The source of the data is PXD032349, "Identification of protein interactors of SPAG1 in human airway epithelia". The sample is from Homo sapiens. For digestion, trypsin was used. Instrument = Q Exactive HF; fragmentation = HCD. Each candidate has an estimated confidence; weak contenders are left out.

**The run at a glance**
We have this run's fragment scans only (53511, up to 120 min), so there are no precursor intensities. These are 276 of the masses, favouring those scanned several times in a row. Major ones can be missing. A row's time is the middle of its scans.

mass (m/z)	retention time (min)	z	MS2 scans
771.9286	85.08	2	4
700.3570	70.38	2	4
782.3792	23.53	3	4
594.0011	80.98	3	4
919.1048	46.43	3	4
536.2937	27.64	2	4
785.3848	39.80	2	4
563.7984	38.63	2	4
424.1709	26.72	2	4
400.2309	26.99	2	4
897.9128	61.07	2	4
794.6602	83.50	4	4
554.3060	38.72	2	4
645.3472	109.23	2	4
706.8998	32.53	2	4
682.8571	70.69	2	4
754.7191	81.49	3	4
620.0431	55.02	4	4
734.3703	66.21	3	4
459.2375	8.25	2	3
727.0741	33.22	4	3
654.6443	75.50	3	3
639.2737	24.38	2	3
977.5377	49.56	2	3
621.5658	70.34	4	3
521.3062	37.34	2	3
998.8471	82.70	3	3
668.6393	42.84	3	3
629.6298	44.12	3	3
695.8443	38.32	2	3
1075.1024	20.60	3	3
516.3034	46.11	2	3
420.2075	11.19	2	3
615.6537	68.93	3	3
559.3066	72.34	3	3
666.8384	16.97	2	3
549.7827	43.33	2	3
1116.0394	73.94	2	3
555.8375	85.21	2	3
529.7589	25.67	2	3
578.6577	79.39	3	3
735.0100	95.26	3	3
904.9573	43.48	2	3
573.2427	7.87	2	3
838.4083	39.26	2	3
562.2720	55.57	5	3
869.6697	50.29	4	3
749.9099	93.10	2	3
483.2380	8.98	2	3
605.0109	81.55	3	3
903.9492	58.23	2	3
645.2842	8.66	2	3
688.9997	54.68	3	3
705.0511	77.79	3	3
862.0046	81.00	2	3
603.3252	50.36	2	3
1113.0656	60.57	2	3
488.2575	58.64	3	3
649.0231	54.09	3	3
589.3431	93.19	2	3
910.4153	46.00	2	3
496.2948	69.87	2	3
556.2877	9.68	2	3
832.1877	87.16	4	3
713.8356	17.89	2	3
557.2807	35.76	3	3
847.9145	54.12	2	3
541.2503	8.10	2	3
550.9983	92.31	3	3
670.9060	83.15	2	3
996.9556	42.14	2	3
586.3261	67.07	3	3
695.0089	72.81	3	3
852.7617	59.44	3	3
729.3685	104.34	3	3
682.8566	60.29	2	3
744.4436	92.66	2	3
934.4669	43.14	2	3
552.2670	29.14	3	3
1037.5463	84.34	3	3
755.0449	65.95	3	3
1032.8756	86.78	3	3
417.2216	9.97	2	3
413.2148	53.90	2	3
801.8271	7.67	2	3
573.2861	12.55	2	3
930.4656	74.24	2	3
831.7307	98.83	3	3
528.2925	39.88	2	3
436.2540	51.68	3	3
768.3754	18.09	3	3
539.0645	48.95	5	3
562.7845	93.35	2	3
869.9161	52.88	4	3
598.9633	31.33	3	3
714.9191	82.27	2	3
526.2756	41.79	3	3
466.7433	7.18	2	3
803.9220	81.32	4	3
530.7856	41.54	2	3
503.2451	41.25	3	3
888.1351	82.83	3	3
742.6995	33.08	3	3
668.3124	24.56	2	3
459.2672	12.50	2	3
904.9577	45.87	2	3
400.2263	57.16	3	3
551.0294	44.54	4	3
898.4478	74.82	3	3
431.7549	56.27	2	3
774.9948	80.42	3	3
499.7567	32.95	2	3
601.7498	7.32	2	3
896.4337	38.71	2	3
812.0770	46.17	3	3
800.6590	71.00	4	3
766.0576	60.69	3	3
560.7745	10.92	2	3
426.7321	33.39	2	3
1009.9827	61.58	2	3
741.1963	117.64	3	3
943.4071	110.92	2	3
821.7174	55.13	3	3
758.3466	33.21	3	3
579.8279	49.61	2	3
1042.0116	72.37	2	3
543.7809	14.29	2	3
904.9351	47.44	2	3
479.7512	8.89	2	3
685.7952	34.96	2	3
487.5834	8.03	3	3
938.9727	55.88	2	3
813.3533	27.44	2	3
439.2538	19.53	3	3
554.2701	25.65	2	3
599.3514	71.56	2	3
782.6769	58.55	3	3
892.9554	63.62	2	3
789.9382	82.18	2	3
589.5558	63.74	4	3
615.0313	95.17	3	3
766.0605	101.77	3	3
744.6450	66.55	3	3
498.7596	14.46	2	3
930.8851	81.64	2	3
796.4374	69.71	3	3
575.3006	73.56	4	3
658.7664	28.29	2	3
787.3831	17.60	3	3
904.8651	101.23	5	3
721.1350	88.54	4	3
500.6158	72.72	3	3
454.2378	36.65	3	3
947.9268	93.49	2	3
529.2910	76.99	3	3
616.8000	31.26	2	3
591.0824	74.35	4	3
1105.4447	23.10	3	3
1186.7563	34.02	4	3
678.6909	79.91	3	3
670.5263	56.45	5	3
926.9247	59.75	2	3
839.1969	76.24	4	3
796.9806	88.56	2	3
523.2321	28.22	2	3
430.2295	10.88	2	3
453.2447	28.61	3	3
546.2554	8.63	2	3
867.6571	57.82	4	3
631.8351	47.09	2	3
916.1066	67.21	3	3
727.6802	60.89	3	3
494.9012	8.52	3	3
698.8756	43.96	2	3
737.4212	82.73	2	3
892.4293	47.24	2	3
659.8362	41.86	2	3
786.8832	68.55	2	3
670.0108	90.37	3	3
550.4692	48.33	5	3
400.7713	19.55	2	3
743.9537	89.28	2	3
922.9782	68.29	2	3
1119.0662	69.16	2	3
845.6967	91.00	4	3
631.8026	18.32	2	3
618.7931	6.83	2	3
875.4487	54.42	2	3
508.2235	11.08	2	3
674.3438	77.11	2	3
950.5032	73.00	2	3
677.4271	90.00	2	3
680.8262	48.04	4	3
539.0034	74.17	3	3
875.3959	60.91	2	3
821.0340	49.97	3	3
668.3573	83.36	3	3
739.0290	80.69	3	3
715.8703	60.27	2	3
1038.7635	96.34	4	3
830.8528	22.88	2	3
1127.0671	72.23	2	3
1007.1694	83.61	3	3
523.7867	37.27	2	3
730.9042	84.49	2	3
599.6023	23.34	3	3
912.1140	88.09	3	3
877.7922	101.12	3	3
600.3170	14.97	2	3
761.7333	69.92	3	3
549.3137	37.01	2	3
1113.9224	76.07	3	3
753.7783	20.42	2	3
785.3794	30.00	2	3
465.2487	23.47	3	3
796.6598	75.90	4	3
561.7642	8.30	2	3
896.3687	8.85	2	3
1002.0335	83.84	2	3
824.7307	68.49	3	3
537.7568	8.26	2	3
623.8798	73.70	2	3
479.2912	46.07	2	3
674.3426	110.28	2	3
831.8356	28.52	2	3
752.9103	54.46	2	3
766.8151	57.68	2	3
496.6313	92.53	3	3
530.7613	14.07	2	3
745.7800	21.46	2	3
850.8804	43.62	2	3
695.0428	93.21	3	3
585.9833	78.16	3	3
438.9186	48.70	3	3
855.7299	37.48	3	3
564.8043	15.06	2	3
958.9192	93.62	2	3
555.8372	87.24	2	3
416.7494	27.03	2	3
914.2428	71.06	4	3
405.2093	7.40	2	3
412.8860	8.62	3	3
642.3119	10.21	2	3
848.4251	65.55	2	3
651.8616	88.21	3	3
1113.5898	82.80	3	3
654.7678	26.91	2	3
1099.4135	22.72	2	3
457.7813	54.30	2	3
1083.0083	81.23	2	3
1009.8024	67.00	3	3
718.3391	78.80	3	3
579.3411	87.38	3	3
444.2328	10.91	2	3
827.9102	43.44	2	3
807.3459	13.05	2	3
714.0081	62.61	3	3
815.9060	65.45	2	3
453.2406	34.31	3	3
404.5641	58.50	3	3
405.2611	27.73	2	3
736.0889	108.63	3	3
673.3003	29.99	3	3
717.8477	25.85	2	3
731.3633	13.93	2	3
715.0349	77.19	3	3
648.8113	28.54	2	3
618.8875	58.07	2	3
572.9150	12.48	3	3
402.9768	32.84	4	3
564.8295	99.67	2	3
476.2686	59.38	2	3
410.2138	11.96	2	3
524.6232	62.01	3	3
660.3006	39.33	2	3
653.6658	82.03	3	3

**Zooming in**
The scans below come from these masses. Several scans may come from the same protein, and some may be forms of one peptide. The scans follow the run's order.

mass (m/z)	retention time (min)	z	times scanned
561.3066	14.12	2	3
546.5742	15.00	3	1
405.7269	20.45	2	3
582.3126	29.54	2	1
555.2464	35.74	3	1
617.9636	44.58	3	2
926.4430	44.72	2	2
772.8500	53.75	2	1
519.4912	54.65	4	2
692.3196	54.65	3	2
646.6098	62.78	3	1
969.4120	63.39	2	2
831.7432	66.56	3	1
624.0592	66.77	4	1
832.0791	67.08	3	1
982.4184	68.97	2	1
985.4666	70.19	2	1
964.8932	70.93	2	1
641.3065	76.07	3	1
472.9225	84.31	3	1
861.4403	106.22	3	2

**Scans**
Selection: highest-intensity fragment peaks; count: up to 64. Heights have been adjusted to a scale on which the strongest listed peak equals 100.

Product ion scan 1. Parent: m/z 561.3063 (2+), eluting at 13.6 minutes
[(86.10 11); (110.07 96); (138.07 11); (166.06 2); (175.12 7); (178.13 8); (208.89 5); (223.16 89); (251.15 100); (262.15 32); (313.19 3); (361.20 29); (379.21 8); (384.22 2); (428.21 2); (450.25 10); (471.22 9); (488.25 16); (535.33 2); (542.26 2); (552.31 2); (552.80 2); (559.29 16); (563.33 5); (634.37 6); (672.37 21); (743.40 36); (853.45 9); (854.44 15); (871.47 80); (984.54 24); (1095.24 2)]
Plausible peptides:
#1 HLQALAPESR (confidence 99%)
Protein: Sperm-associated antigen 1 (SPAG1, Q07617)
Assigned peaks: 175.12 is y1 | 262.15 is y2 | 488.25 is y4 | 559.29 is y5 | 672.37 is y6 | 743.40 is y7 | 871.47 is y8 | 984.54 is y9 | 251.15 is b2 | 379.21 is b3 | 450.25 is b4 | 563.33 is b5 | 634.37 is b6 | 471.22 is y4-NH3 | 542.26 is y5-NH3 | 853.45 is y8-H2O | 854.44 is y8-NH3 | 361.20 is b3-H2O | 223.16 is a2 | 535.33 is a5 | 552.31 is p-H2O++ | 313.19 is internal LQA | 384.22 is internal QALA | 86.10 is Imm-L/I | 110.07 is Imm-H | 552.80 is p-H2O++ isotope

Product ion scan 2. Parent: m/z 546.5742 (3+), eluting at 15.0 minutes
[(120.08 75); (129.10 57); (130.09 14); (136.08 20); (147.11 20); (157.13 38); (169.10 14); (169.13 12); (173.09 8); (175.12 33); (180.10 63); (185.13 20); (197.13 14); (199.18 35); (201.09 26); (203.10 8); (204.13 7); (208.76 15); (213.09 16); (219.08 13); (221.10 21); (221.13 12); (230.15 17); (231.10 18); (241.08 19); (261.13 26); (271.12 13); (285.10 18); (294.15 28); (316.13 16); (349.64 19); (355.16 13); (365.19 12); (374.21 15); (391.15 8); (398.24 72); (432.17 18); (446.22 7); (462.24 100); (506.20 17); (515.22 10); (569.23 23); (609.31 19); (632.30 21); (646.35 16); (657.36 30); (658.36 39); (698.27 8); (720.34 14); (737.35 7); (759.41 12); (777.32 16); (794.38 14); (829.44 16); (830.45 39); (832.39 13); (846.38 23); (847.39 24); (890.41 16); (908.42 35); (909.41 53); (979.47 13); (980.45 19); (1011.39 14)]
Plausible peptides:
#1 M(ox)HFHETETFPAM(ox)K (confidence 99%)
Protein: Sperm-associated antigen 1 (SPAG1, Q07617)
Assigned peaks: 147.11 is y1 | 294.15 is y2 | 365.19 is y3 | 462.24 is y4 | 609.31 is y5 | 285.10 is b2 | 432.17 is b3 | 569.23 is b4 | 698.27 is b5 | 349.64 is b5++ | 129.10 is y1-H2O | 130.09 is y1-NH3 | 230.15 is y2-CH4SO | 398.24 is y4-CH4SO | 646.35 is y6-CH4SO | 221.10 is b2-CH4SO | 391.15 is b6-H2O++ | 1011.39 is b8-H2O | 506.20 is b8-H2O++ | 316.13 is internal PAM(ox) | 120.08 is Imm-F
Likely also present: IADGYEQAAR (2+), giving 175.12 is y1 | 185.13 is b2 | 737.35 is y6 | 794.38 is y7 | 909.41 is y8 | 980.45 is y9

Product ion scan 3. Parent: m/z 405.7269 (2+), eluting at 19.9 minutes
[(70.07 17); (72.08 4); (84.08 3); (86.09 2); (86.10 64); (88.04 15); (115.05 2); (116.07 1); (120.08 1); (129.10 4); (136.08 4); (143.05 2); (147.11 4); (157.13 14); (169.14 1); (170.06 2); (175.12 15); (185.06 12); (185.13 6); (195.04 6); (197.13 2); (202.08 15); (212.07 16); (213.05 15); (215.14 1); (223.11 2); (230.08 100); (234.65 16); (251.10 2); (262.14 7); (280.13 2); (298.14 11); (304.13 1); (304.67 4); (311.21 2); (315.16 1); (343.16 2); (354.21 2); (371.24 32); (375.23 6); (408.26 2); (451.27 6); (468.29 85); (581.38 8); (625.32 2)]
Plausible peptides:
#1 DNLPPVR (confidence 98%)
Protein: Sperm-associated antigen 1 (SPAG1, Q07617)
Assigned peaks: 175.12 is y1 | 371.24 is y3 | 468.29 is y4 | 234.65 is y4++ | 581.38 is y5 | 230.08 is b2 | 343.16 is b3 | 354.21 is y3-NH3 | 451.27 is y4-NH3 | 212.07 is b2-H2O | 213.05 is b2-NH3 | 88.04 is a1 | 202.08 is a2 | 315.16 is a3 | 169.14 is internal PV-CO | 197.13 is internal PV | 70.07 is Imm-P | 72.08 is Imm-V | 86.10 is Imm-L/I

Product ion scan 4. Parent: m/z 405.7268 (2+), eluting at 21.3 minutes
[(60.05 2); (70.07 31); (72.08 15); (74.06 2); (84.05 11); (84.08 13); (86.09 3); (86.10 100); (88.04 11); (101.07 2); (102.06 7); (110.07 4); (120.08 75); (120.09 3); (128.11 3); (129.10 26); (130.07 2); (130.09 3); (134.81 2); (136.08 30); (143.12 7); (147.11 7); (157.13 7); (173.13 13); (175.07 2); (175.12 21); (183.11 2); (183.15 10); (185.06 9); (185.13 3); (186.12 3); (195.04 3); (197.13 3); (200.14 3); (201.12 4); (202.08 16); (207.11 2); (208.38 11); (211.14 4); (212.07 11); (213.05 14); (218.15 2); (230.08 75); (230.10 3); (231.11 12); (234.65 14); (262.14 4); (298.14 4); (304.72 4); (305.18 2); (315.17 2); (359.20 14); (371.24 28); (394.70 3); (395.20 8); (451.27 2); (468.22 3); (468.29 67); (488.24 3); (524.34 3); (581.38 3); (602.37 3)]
The same precursor as scan 3. Shared peaks include that scan's b2, y1, y3, y4, y4++ and y5.
Plausible peptides:
#1 DNLPPVR (confidence 90%)
Protein: Sperm-associated antigen 1 (SPAG1, Q07617)
Assigned peaks: 175.12 is y1 | 371.24 is y3 | 468.29 is y4 | 234.65 is y4++ | 581.38 is y5 | 230.08 is b2 | 451.27 is y4-NH3 | 212.07 is b2-H2O | 213.05 is b2-NH3 | 88.04 is a1 | 202.08 is a2 | 315.17 is a3 | 183.15 is internal LP-CO | 197.13 is internal PV | 211.14 is internal LP | 70.07 is Imm-P | 72.08 is Imm-V | 86.10 is Imm-L/I

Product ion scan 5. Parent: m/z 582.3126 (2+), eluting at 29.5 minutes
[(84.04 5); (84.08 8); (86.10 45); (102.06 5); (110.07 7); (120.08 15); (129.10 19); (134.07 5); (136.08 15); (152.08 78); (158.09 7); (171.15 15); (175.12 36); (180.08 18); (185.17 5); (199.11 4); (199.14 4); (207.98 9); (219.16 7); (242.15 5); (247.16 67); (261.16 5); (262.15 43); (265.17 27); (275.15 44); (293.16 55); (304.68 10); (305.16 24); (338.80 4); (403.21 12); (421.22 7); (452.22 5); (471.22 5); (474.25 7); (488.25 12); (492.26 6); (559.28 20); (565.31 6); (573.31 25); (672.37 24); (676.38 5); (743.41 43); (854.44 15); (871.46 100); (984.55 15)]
Relative to scan 1, the neutral mass is about 42.01 Da heavier. Recurring here: scan 1's y1, y2, y4, y5, y6, y7, y8 and y9. Moved by the same mass: that scan's b2 to 293.16, b3 to 421.22, b4 to 492.26, b6 to 676.38.
Plausible peptides:
#1 (ac)-HLQALAPESR (confidence 90%)
Protein: Sperm-associated antigen 1 (SPAG1, Q07617)
Assigned peaks: 175.12 is y1 | 262.15 is y2 | 488.25 is y4 | 559.28 is y5 | 672.37 is y6 | 743.41 is y7 | 871.46 is y8 | 984.55 is y9 | 180.08 is b1 | 293.16 is b2 | 421.22 is b3 | 492.26 is b4 | 676.38 is b6 | 158.09 is y1-NH3 | 471.22 is y4-NH3 | 854.44 is y8-NH3 | 275.15 is b2-H2O | 403.21 is b3-H2O | 474.25 is b4-H2O | 152.08 is a1 | 265.17 is a2 | 573.31 is p-H2O++ | 242.15 is internal LQ | 84.04 is Imm-E-H2O | 86.10 is Imm-L/I | 102.06 is Imm-E | 110.07 is Imm-H

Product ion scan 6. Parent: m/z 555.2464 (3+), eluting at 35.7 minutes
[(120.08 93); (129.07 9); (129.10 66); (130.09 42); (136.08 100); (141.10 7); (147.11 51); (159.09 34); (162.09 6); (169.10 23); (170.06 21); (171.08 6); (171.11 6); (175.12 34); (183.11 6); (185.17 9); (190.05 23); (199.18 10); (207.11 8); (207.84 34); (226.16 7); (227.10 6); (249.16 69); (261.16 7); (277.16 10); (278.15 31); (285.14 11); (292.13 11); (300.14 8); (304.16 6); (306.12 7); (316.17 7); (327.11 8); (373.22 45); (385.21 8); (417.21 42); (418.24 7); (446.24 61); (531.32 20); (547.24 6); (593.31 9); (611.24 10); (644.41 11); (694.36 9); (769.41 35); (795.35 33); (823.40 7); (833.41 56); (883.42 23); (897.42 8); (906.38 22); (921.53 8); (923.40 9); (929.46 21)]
Plausible peptides:
#1 (ac)-M(ox)HFHETETFPAMK (confidence 90%)
Protein: Sperm-associated antigen 1 (SPAG1, Q07617)
Assigned peaks: 147.11 is y1 | 278.15 is y2 | 446.24 is y4 | 593.31 is y5 | 694.36 is y6 | 823.40 is y7 | 190.05 is b1 | 327.11 is b2 | 611.24 is b4 | 306.12 is b4++ | 129.10 is y1-H2O | 130.09 is y1-NH3 | 547.24 is b4-CH4SO | 906.38 is b7-CH4SO | 300.14 is internal PAM | 120.08 is Imm-F

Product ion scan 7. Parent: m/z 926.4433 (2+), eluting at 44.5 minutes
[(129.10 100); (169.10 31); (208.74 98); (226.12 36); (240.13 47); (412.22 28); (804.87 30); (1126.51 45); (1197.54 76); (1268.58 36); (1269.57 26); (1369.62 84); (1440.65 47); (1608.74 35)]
Plausible peptides:
#1 DKPAATAASFTAEEWEK (confidence 90%)
Protein: Sperm-associated antigen 1 (SPAG1, Q07617)
Assigned peaks: 1126.51 is y9 | 1197.54 is y10 | 1268.58 is y11 | 1369.62 is y12 | 1440.65 is y13 | 1608.74 is y15 | 804.87 is y15++ | 412.22 is b4 | 129.10 is y1-H2O | 226.12 is b2-H2O | 169.10 is internal PA | 240.13 is internal PAA

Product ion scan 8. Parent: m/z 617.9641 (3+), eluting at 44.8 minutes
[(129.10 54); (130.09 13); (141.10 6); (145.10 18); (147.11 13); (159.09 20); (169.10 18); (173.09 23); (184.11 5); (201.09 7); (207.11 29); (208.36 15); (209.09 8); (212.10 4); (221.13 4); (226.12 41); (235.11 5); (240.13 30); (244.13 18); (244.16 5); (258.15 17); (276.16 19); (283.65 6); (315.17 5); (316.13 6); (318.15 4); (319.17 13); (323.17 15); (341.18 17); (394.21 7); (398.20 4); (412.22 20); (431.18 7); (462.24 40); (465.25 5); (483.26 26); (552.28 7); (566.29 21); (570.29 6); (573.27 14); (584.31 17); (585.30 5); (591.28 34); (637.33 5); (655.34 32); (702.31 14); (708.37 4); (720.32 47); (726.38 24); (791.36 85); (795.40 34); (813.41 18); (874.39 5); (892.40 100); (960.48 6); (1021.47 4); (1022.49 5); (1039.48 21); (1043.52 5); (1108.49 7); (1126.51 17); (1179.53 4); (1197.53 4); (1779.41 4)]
Plausible peptides:
#1 DKPAATAASFTAEEWEK (confidence 99%)
Protein: Sperm-associated antigen 1 (SPAG1, Q07617)
Assigned peaks: 147.11 is y1 | 276.16 is y2 | 462.24 is y3 | 591.28 is y4 | 720.32 is y5 | 791.36 is y6 | 892.40 is y7 | 1039.48 is y8 | 1126.51 is y9 | 244.13 is b2 | 341.18 is b3 | 412.22 is b4 | 483.26 is b5 | 584.31 is b6 | 655.34 is b7 | 726.38 is b8 | 813.41 is b9 | 960.48 is b10 | 129.10 is y1-H2O | 130.09 is y1-NH3 | 258.15 is y2-H2O | 573.27 is y4-H2O | 702.31 is y5-H2O | 1021.47 is y8-H2O | 1108.49 is y9-H2O | 1179.53 is y10-H2O | 226.12 is b2-H2O | 323.17 is b3-H2O | 394.21 is b4-H2O | 465.25 is b5-H2O | 566.29 is b6-H2O | 283.65 is b6-H2O++ | 637.33 is b7-H2O | 319.17 is b7-H2O++ | 708.37 is b8-H2O | 795.40 is b9-H2O | 398.20 is b9-H2O++ | 1043.52 is b11-H2O | 141.10 is internal PA-CO | 145.10 is internal AT-CO | 169.10 is internal PA | 173.09 is internal AT | 201.09 is internal AE | 207.11 is internal SF-CO | 235.11 is internal SF | 240.13 is internal PAA | 315.17 is internal AATA | 316.13 is internal EW | 431.18 is internal TAEE | 159.09 is Imm-W

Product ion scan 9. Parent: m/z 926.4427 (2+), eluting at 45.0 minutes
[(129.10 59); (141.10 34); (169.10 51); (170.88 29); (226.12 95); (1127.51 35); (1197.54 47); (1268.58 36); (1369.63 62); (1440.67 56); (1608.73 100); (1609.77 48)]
Same precursor as scan 7. The peaks in common include scan 7's y10, y11, y12 and y13.
Plausible peptides:
#1 DKPAATAASFTAEEWEK (confidence 90%)
Protein: Sperm-associated antigen 1 (SPAG1, Q07617)
Assigned peaks: 1197.54 is y10 | 1268.58 is y11 | 1369.63 is y12 | 1440.67 is y13 | 129.10 is y1-H2O | 226.12 is b2-H2O | 141.10 is internal PA-CO | 169.10 is internal PA

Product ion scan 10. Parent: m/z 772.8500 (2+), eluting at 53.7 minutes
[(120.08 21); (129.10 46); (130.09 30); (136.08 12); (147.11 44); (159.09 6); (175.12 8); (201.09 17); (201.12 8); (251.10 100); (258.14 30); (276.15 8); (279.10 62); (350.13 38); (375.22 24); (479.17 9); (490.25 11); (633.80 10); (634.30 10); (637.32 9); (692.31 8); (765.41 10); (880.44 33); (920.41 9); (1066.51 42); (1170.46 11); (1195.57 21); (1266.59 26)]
Plausible peptides:
#1 DYAEWDKFDVEK (confidence 99%)
Protein: Sperm-associated antigen 1 (SPAG1, Q07617)
Assigned peaks: 147.11 is y1 | 276.15 is y2 | 375.22 is y3 | 490.25 is y4 | 637.32 is y5 | 765.41 is y6 | 880.44 is y7 | 1066.51 is y8 | 1195.57 is y9 | 1266.59 is y10 | 633.80 is y10++ | 279.10 is b2 | 350.13 is b3 | 479.17 is b4 | 1170.46 is b9 | 129.10 is y1-H2O | 130.09 is y1-NH3 | 258.14 is y2-H2O | 251.10 is a2 | 201.09 is internal AE | 120.08 is Imm-F | 136.08 is Imm-Y | 159.09 is Imm-W | 634.30 is y10++ isotope

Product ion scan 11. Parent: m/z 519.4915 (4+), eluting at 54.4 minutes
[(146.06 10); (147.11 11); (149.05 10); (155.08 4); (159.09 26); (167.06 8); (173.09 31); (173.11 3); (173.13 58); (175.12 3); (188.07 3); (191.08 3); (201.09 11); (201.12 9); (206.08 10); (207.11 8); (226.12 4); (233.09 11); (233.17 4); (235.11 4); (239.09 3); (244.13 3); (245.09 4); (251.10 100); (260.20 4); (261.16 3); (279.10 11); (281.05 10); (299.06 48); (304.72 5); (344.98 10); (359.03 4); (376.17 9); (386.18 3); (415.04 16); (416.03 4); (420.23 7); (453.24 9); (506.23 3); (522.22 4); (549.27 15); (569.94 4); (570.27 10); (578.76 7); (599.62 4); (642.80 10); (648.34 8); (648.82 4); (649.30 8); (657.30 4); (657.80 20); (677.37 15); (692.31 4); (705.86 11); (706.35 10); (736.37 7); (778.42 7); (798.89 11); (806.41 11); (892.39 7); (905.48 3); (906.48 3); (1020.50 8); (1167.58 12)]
Compared with scan 10, the neutral mass is about 530.25 Da heavier. Recurring here: that scan's b2 and y1. Shifted by that mass: that scan's y2 to 806.41 (y6 here), y3 to 905.48 (y7 here), y4 to 1020.50 (y8 here), y5 to 1167.58 (y9 here).
Plausible peptides:
#1 DYAEWDKFDVEKEC(cam)LK (confidence 99%)
Protein: Sperm-associated antigen 1 (SPAG1, Q07617)
Assigned peaks: 147.11 is y1 | 260.20 is y2 | 420.23 is y3 | 549.27 is y4 | 677.37 is y5 | 806.41 is y6 | 905.48 is y7 | 453.24 is y7++ | 1020.50 is y8 | 1167.58 is y9 | 648.34 is y10++ | 705.86 is y11++ | 798.89 is y12++ | 599.62 is y14+++ | 279.10 is b2 | 251.10 is a2 | 506.23 is internal DKFD | 159.09 is Imm-W | 906.48 is y7 isotope

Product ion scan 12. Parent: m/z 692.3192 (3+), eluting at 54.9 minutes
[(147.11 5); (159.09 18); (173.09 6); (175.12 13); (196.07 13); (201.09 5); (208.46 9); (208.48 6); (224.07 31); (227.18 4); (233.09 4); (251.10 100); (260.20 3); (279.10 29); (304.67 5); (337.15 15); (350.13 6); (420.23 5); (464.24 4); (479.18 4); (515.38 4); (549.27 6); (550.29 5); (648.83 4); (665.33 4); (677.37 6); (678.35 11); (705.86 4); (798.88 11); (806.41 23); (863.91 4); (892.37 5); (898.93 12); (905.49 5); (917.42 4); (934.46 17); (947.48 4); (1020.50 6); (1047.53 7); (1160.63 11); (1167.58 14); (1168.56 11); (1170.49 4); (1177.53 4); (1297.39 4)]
The same neutral mass as scan 11, at another charge. The peaks in common include that scan's y4, y5, y6, y7, y8, y9, y11++ and y12++.
Plausible peptides:
#1 DYAEWDKFDVEKEC(cam)LK (confidence 99%)
Protein: Sperm-associated antigen 1 (SPAG1, Q07617)
Assigned peaks: 147.11 is y1 | 260.20 is y2 | 420.23 is y3 | 549.27 is y4 | 677.37 is y5 | 806.41 is y6 | 905.49 is y7 | 1020.50 is y8 | 1167.58 is y9 | 705.86 is y11++ | 798.88 is y12++ | 898.93 is y14++ | 279.10 is b2 | 350.13 is b3 | 479.18 is b4 | 1170.49 is b9 | 251.10 is a2 | 173.09 is internal AE-CO | 201.09 is internal AE | 159.09 is Imm-W

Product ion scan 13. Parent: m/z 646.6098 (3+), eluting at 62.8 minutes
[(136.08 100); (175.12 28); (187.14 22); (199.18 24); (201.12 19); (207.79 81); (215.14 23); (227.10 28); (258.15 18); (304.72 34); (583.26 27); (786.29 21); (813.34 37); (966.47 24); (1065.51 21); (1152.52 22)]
Plausible peptides:
#1 SGEEGYYPELTEFC(cam)EK (confidence 60%)
Protein: Sperm-associated antigen 1 (SPAG1, Q07617), if the peptide is right
Assigned peaks: 583.26 is y4 | 813.34 is y6 | 1152.52 is y9 | 786.29 is b7 | 258.15 is y2-H2O | 187.14 is internal LT-CO | 215.14 is internal LT | 227.10 is internal PE | 136.08 is Imm-Y

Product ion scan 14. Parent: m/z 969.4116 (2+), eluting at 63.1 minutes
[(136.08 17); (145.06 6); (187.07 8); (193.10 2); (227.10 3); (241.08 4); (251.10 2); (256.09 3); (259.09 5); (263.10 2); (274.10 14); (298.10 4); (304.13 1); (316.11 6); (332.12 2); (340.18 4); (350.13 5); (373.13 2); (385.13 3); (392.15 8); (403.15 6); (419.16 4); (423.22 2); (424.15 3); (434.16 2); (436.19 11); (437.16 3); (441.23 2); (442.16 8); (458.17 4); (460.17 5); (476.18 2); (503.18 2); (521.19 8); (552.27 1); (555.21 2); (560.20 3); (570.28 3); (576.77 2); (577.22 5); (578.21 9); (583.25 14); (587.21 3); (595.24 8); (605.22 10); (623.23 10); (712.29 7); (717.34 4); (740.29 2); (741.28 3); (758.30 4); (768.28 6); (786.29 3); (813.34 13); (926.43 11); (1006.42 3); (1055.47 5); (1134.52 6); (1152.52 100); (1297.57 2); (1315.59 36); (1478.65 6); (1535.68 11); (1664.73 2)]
Plausible peptides:
#1 SGEEGYYPELTEFC(cam)EK (confidence 99%)
Protein: Sperm-associated antigen 1 (SPAG1, Q07617)
Assigned peaks: 436.19 is y3 | 583.25 is y4 | 712.29 is y5 | 813.34 is y6 | 926.43 is y7 | 1055.47 is y8 | 1152.52 is y9 | 576.77 is y9++ | 1315.59 is y10 | 1478.65 is y11 | 1535.68 is y12 | 1664.73 is y13 | 145.06 is b2 | 274.10 is b3 | 403.15 is b4 | 460.17 is b5 | 623.23 is b6 | 786.29 is b7 | 419.16 is y3-NH3 | 1134.52 is y9-H2O | 1297.57 is y10-H2O | 256.09 is b3-H2O | 385.13 is b4-H2O | 442.16 is b5-H2O | 605.22 is b6-H2O | 768.28 is b7-H2O | 595.24 is a6 | 758.30 is a7 | 187.07 is internal GE | 227.10 is internal PE | 241.08 is internal EE-H2O | 259.09 is internal EE | 298.10 is internal GEE-H2O | 316.11 is internal GEE | 332.12 is internal EGY-H2O | 340.18 is internal PEL | 350.13 is internal EGY | 373.13 is internal GEEG | 441.23 is internal PELT | 570.28 is internal PELTE | 717.34 is internal PELTEF | 136.08 is Imm-Y

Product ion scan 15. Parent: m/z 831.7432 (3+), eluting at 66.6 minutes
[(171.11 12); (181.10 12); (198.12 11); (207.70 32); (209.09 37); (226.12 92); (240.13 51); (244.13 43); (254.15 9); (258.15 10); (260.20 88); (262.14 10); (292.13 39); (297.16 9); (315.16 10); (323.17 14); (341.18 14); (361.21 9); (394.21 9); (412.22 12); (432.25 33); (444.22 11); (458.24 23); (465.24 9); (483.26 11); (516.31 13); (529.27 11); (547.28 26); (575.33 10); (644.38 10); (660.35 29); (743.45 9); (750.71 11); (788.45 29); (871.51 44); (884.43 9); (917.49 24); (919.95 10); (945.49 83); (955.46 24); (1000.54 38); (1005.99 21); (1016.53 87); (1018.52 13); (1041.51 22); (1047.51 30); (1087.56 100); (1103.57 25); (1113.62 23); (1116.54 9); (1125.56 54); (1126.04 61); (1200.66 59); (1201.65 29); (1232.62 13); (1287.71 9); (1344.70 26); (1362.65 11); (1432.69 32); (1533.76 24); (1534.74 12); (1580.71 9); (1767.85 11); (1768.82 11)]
Against scan 7, the neutral mass is about 641.34 Da heavier. Recurring here: that scan's b4. Moved by the same mass, divided by the ion's charge: that scan's y9 to 1767.85 (y15 here), y15++ to 1125.56 (y21++ here).
Plausible peptides:
#1 DKPAATAASFTAEEWEKIDGDIK (confidence 99%)
Protein: Sperm-associated antigen 1 (SPAG1, Q07617)
Assigned peaks: 260.20 is y2 | 432.25 is y4 | 660.35 is y6 | 788.45 is y7 | 917.49 is y8 | 1103.57 is y9 | 1232.62 is y10 | 1432.69 is y12 | 1533.76 is y13 | 1767.85 is y15 | 884.43 is y15++ | 919.95 is y16++ | 955.46 is y17++ | 1005.99 is y18++ | 1041.51 is y19++ | 1125.56 is y21++ | 244.13 is b2 | 341.18 is b3 | 412.22 is b4 | 483.26 is b5 | 1116.54 is y21-H2O++ | 226.12 is b2-H2O | 323.17 is b3-H2O | 394.21 is b4-H2O | 465.24 is b5-H2O | 240.13 is internal PAA | 258.15 is internal EK | 315.16 is internal AATA | 444.22 is internal WEK

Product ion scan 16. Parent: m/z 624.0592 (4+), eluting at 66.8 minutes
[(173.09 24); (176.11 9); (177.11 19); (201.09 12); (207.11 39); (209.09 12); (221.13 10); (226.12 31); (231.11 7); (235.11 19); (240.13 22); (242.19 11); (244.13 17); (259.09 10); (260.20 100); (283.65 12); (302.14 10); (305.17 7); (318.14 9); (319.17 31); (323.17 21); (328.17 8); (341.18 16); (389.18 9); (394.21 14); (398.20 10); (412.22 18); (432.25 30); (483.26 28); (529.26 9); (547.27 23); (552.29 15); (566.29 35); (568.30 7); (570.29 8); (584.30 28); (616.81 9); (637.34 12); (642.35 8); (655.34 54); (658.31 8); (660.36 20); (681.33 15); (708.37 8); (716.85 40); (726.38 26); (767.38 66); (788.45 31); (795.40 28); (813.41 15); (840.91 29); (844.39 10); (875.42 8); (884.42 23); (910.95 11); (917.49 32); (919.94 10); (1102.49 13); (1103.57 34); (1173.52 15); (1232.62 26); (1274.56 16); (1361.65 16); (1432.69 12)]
Same neutral mass as scan 15, at another charge and at about the same time. Shared peaks include that scan's y6, y7, y8, y9, y10, y12, y15++ and y16++.
Plausible peptides:
#1 DKPAATAASFTAEEWEKIDGDIK (confidence 99%)
Protein: Sperm-associated antigen 1 (SPAG1, Q07617)
Assigned peaks: 260.20 is y2 | 432.25 is y4 | 547.27 is y5 | 660.36 is y6 | 788.45 is y7 | 917.49 is y8 | 1103.57 is y9 | 552.29 is y9++ | 1232.62 is y10 | 616.81 is y10++ | 1361.65 is y11 | 681.33 is y11++ | 1432.69 is y12 | 716.85 is y12++ | 767.38 is y13++ | 840.91 is y14++ | 884.42 is y15++ | 919.94 is y16++ | 244.13 is b2 | 341.18 is b3 | 412.22 is b4 | 483.26 is b5 | 584.30 is b6 | 655.34 is b7 | 328.17 is b7++ | 726.38 is b8 | 813.41 is b9 | 242.19 is y2-H2O | 529.26 is y5-H2O | 642.35 is y6-H2O | 875.42 is y15-H2O++ | 910.95 is y16-H2O++ | 226.12 is b2-H2O | 323.17 is b3-H2O | 394.21 is b4-H2O | 566.29 is b6-H2O | 283.65 is b6-H2O++ | 319.17 is b7-H2O++ | 708.37 is b8-H2O | 795.40 is b9-H2O | 398.20 is b9-H2O++ | 844.39 is b16-H2O++ | 173.09 is internal AT | 201.09 is internal AE | 207.11 is internal SF-CO | 235.11 is internal SF | 240.13 is internal PAA | 259.09 is internal EE | 302.14 is internal TAE

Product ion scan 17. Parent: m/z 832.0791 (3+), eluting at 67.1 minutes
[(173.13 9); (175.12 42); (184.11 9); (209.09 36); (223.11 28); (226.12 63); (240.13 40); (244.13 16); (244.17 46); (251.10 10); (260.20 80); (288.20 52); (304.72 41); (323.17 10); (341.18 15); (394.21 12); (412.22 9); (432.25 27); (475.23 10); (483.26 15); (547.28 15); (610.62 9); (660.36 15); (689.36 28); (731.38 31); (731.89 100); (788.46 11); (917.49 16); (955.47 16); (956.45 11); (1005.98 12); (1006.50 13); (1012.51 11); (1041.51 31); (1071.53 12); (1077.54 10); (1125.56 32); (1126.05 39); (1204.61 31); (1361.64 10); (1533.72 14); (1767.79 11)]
Plausible peptides:
#1 DKPAATAASFTAEEWEKIDGDIK as its M+1 isotope (confidence 99%)
Protein: Sperm-associated antigen 1 (SPAG1, Q07617)
Assigned peaks: 260.20 is y2 | 432.25 is y4 | 547.28 is y5 | 660.36 is y6 | 788.46 is y7 | 917.49 is y8 | 1361.64 is y11 | 1533.72 is y13 | 955.47 is y17++ | 1005.98 is y18++ | 1041.51 is y19++ | 1125.56 is y21++ | 244.13 is b2 | 341.18 is b3 | 412.22 is b4 | 483.26 is b5 | 226.12 is b2-H2O | 323.17 is b3-H2O | 394.21 is b4-H2O | 240.13 is internal PAA

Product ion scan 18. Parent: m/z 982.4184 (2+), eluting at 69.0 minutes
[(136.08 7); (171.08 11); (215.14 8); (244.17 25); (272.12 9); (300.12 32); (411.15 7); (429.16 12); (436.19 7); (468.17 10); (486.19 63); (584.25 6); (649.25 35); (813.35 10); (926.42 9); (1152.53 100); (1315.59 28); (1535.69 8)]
Against scan 14, this peptide measures about 26.01 Da heavier. The peaks in common include that scan's y3, y6, y7, y9, y10 and y12. Moved by the same mass: scan 14's b2 to 171.08, b3 to 300.12, b4 to 429.16, b5 to 486.19, b6 to 649.25.
Plausible peptides:
#1 (+26)-SGEEGYYPELTEFC(cam)EK (confidence 90%)
Protein: Sperm-associated antigen 1 (SPAG1, Q07617)
Assigned peaks: 436.19 is y3 | 813.35 is y6 | 926.42 is y7 | 1152.53 is y9 | 1315.59 is y10 | 1535.69 is y12 | 171.08 is b2 | 300.12 is b3 | 429.16 is b4 | 486.19 is b5 | 649.25 is b6 | 411.15 is b4-H2O | 468.17 is b5-H2O | 272.12 is a3 | 215.14 is internal LT | 136.08 is Imm-Y

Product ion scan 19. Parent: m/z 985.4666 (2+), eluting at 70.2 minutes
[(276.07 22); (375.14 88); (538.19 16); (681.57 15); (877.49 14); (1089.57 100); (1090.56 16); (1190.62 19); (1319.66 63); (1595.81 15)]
Plausible peptides:
#1 C(cam)DVYIETPDTGGVFIAGR (confidence 90%)
Protein: Galactocerebrosidase (GALC, P54803)
Assigned peaks: 877.49 is y9 | 1089.57 is y11 | 1190.62 is y12 | 1319.66 is y13 | 1595.81 is y15 | 276.07 is b2 | 375.14 is b3 | 538.19 is b4

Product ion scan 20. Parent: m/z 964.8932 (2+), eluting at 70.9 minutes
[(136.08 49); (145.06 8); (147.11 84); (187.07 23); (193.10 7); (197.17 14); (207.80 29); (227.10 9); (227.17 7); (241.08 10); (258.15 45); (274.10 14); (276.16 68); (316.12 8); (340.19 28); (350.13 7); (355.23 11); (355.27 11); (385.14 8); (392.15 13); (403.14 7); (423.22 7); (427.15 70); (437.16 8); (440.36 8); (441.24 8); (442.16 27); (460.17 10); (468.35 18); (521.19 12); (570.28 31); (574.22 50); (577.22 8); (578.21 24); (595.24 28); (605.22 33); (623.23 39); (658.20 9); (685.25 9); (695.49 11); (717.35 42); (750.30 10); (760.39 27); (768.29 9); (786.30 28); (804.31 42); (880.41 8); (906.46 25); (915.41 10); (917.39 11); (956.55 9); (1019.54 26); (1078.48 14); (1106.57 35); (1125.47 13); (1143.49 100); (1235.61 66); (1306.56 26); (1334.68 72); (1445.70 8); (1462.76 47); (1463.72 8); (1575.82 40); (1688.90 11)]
Relative to scan 14, this peptide measures about 9.04 Da lighter. The peaks in common include scan 14's b2, b3, b4, b5, b6 and b7. Moved by the same mass: that scan's y3 to 427.15, y4 to 574.22, y6 to 804.31, y7 to 917.39, y9 to 1143.49.
Plausible peptides:
#1 SGEEGYYPELTEFC(triox)EK (confidence 90%)
Protein: Sperm-associated antigen 1 (SPAG1, Q07617)
Assigned peaks: 147.11 is y1 | 276.16 is y2 | 427.15 is y3 | 574.22 is y4 | 804.31 is y6 | 917.39 is y7 | 1143.49 is y9 | 1306.56 is y10 | 145.06 is b2 | 274.10 is b3 | 403.14 is b4 | 460.17 is b5 | 623.23 is b6 | 786.30 is b7 | 1125.47 is b10 | 258.15 is y2-H2O | 685.25 is y5-H2O | 385.14 is b4-H2O | 442.16 is b5-H2O | 605.22 is b6-H2O | 768.29 is b7-H2O | 595.24 is a6 | 187.07 is internal GE | 227.10 is internal PE | 316.12 is internal GEE | 340.19 is internal PEL | 350.13 is internal EGY | 441.24 is internal PELT | 570.28 is internal PELTE | 717.35 is internal PELTEF | 136.08 is Imm-Y

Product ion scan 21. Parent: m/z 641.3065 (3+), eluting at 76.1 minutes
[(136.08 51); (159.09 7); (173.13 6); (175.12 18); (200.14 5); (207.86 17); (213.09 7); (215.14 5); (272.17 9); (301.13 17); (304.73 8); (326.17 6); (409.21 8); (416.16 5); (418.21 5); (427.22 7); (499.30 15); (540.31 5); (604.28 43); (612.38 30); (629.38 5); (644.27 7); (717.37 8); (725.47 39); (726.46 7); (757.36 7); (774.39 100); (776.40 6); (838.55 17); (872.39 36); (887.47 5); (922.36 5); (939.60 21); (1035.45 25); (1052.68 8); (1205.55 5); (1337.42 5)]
Plausible peptides:
#1 YHDLDIDYIGIWNER (confidence 99%)
Protein: Galactocerebrosidase (GALC, P54803)
Assigned peaks: 175.12 is y1 | 418.21 is y3 | 604.28 is y4 | 717.37 is y5 | 774.39 is y6 | 887.47 is y7 | 301.13 is b2 | 416.16 is b3 | 644.27 is b5 | 757.36 is b6 | 872.39 is b7 | 1035.45 is b8 | 1205.55 is b10 | 136.08 is Imm-Y | 159.09 is Imm-W
Likely also present: ETLTLLIQVPR (2+), giving 272.17 is y2 | 499.30 is y4 | 612.38 is y5 | 725.47 is y6 | 838.55 is y7 | 939.60 is y8 | 1052.68 is y9

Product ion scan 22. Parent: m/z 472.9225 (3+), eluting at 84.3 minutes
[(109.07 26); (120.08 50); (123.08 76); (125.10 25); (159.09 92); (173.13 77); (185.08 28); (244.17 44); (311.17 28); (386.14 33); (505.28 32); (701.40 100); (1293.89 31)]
Plausible peptides:
#1 SLWTDIPVNFPK (confidence 90%)
Protein: Galactocerebrosidase (GALC, P54803)
Assigned peaks: 244.17 is y2 | 505.28 is y4 | 701.40 is y6 | 173.13 is a2 | 120.08 is Imm-F | 159.09 is Imm-W

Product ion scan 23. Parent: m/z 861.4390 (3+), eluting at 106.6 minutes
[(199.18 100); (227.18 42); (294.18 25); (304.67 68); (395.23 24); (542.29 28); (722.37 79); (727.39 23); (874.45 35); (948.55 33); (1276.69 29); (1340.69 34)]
Plausible peptides:
#1 IIASDNLWESISASM(ox)LLDAELFK (confidence 90%)
Protein: Galactocerebrosidase (GALC, P54803)
Assigned peaks: 294.18 is y2 | 722.37 is y6 | 948.55 is y8 | 1340.69 is y12 | 227.18 is b2 | 727.39 is b7 | 1276.69 is y12-CH4SO | 199.18 is a2

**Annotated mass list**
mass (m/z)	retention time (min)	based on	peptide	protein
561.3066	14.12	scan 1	HLQALAPESR	SPAG1
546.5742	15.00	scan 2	M(ox)HFHETETFPAM(ox)K	SPAG1
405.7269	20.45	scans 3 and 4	DNLPPVR	SPAG1
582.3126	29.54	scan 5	(ac)-HLQALAPESR	SPAG1
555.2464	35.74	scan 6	(ac)-M(ox)HFHETETFPAMK	SPAG1
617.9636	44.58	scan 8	DKPAATAASFTAEEWEK	SPAG1
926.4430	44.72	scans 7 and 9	DKPAATAASFTAEEWEK	SPAG1
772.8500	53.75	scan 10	DYAEWDKFDVEK	SPAG1
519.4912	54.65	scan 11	DYAEWDKFDVEKEC(cam)LK	SPAG1
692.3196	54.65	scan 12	DYAEWDKFDVEKEC(cam)LK	SPAG1
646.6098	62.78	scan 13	SGEEGYYPELTEFC(cam)EK (uncertain)	SPAG1, if the peptide is right
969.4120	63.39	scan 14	SGEEGYYPELTEFC(cam)EK	SPAG1
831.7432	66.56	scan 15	DKPAATAASFTAEEWEKIDGDIK	SPAG1
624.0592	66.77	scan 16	DKPAATAASFTAEEWEKIDGDIK	SPAG1
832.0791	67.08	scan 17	DKPAATAASFTAEEWEKIDGDIK as its M+1 isotope	SPAG1
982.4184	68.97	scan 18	(+26)-SGEEGYYPELTEFC(cam)EK	SPAG1
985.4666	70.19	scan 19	C(cam)DVYIETPDTGGVFIAGR	GALC
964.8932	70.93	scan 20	SGEEGYYPELTEFC(triox)EK	SPAG1
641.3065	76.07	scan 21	YHDLDIDYIGIWNER	GALC
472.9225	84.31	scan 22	SLWTDIPVNFPK	GALC
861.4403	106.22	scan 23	IIASDNLWESISASM(ox)LLDAELFK	GALC

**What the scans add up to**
- Scans 1, 2, 3, 4, 5, 6, 7, 8, 9, 10, 11, 12, 14, 15, 16, 17, 18 and 20: 8 peptides of Sperm-associated antigen 1 (SPAG1, Q07617). These scans cover residues 48-73, 78-100, 113-132 and 157-172 of its 926 residues. Scan 13 may belong here too.
- Scans 19, 21, 22 and 23: 4 peptides of Galactocerebrosidase (GALC, P54803). These scans cover residues 185-199, 223-245, 564-581 and 649-660 of its 685 residues.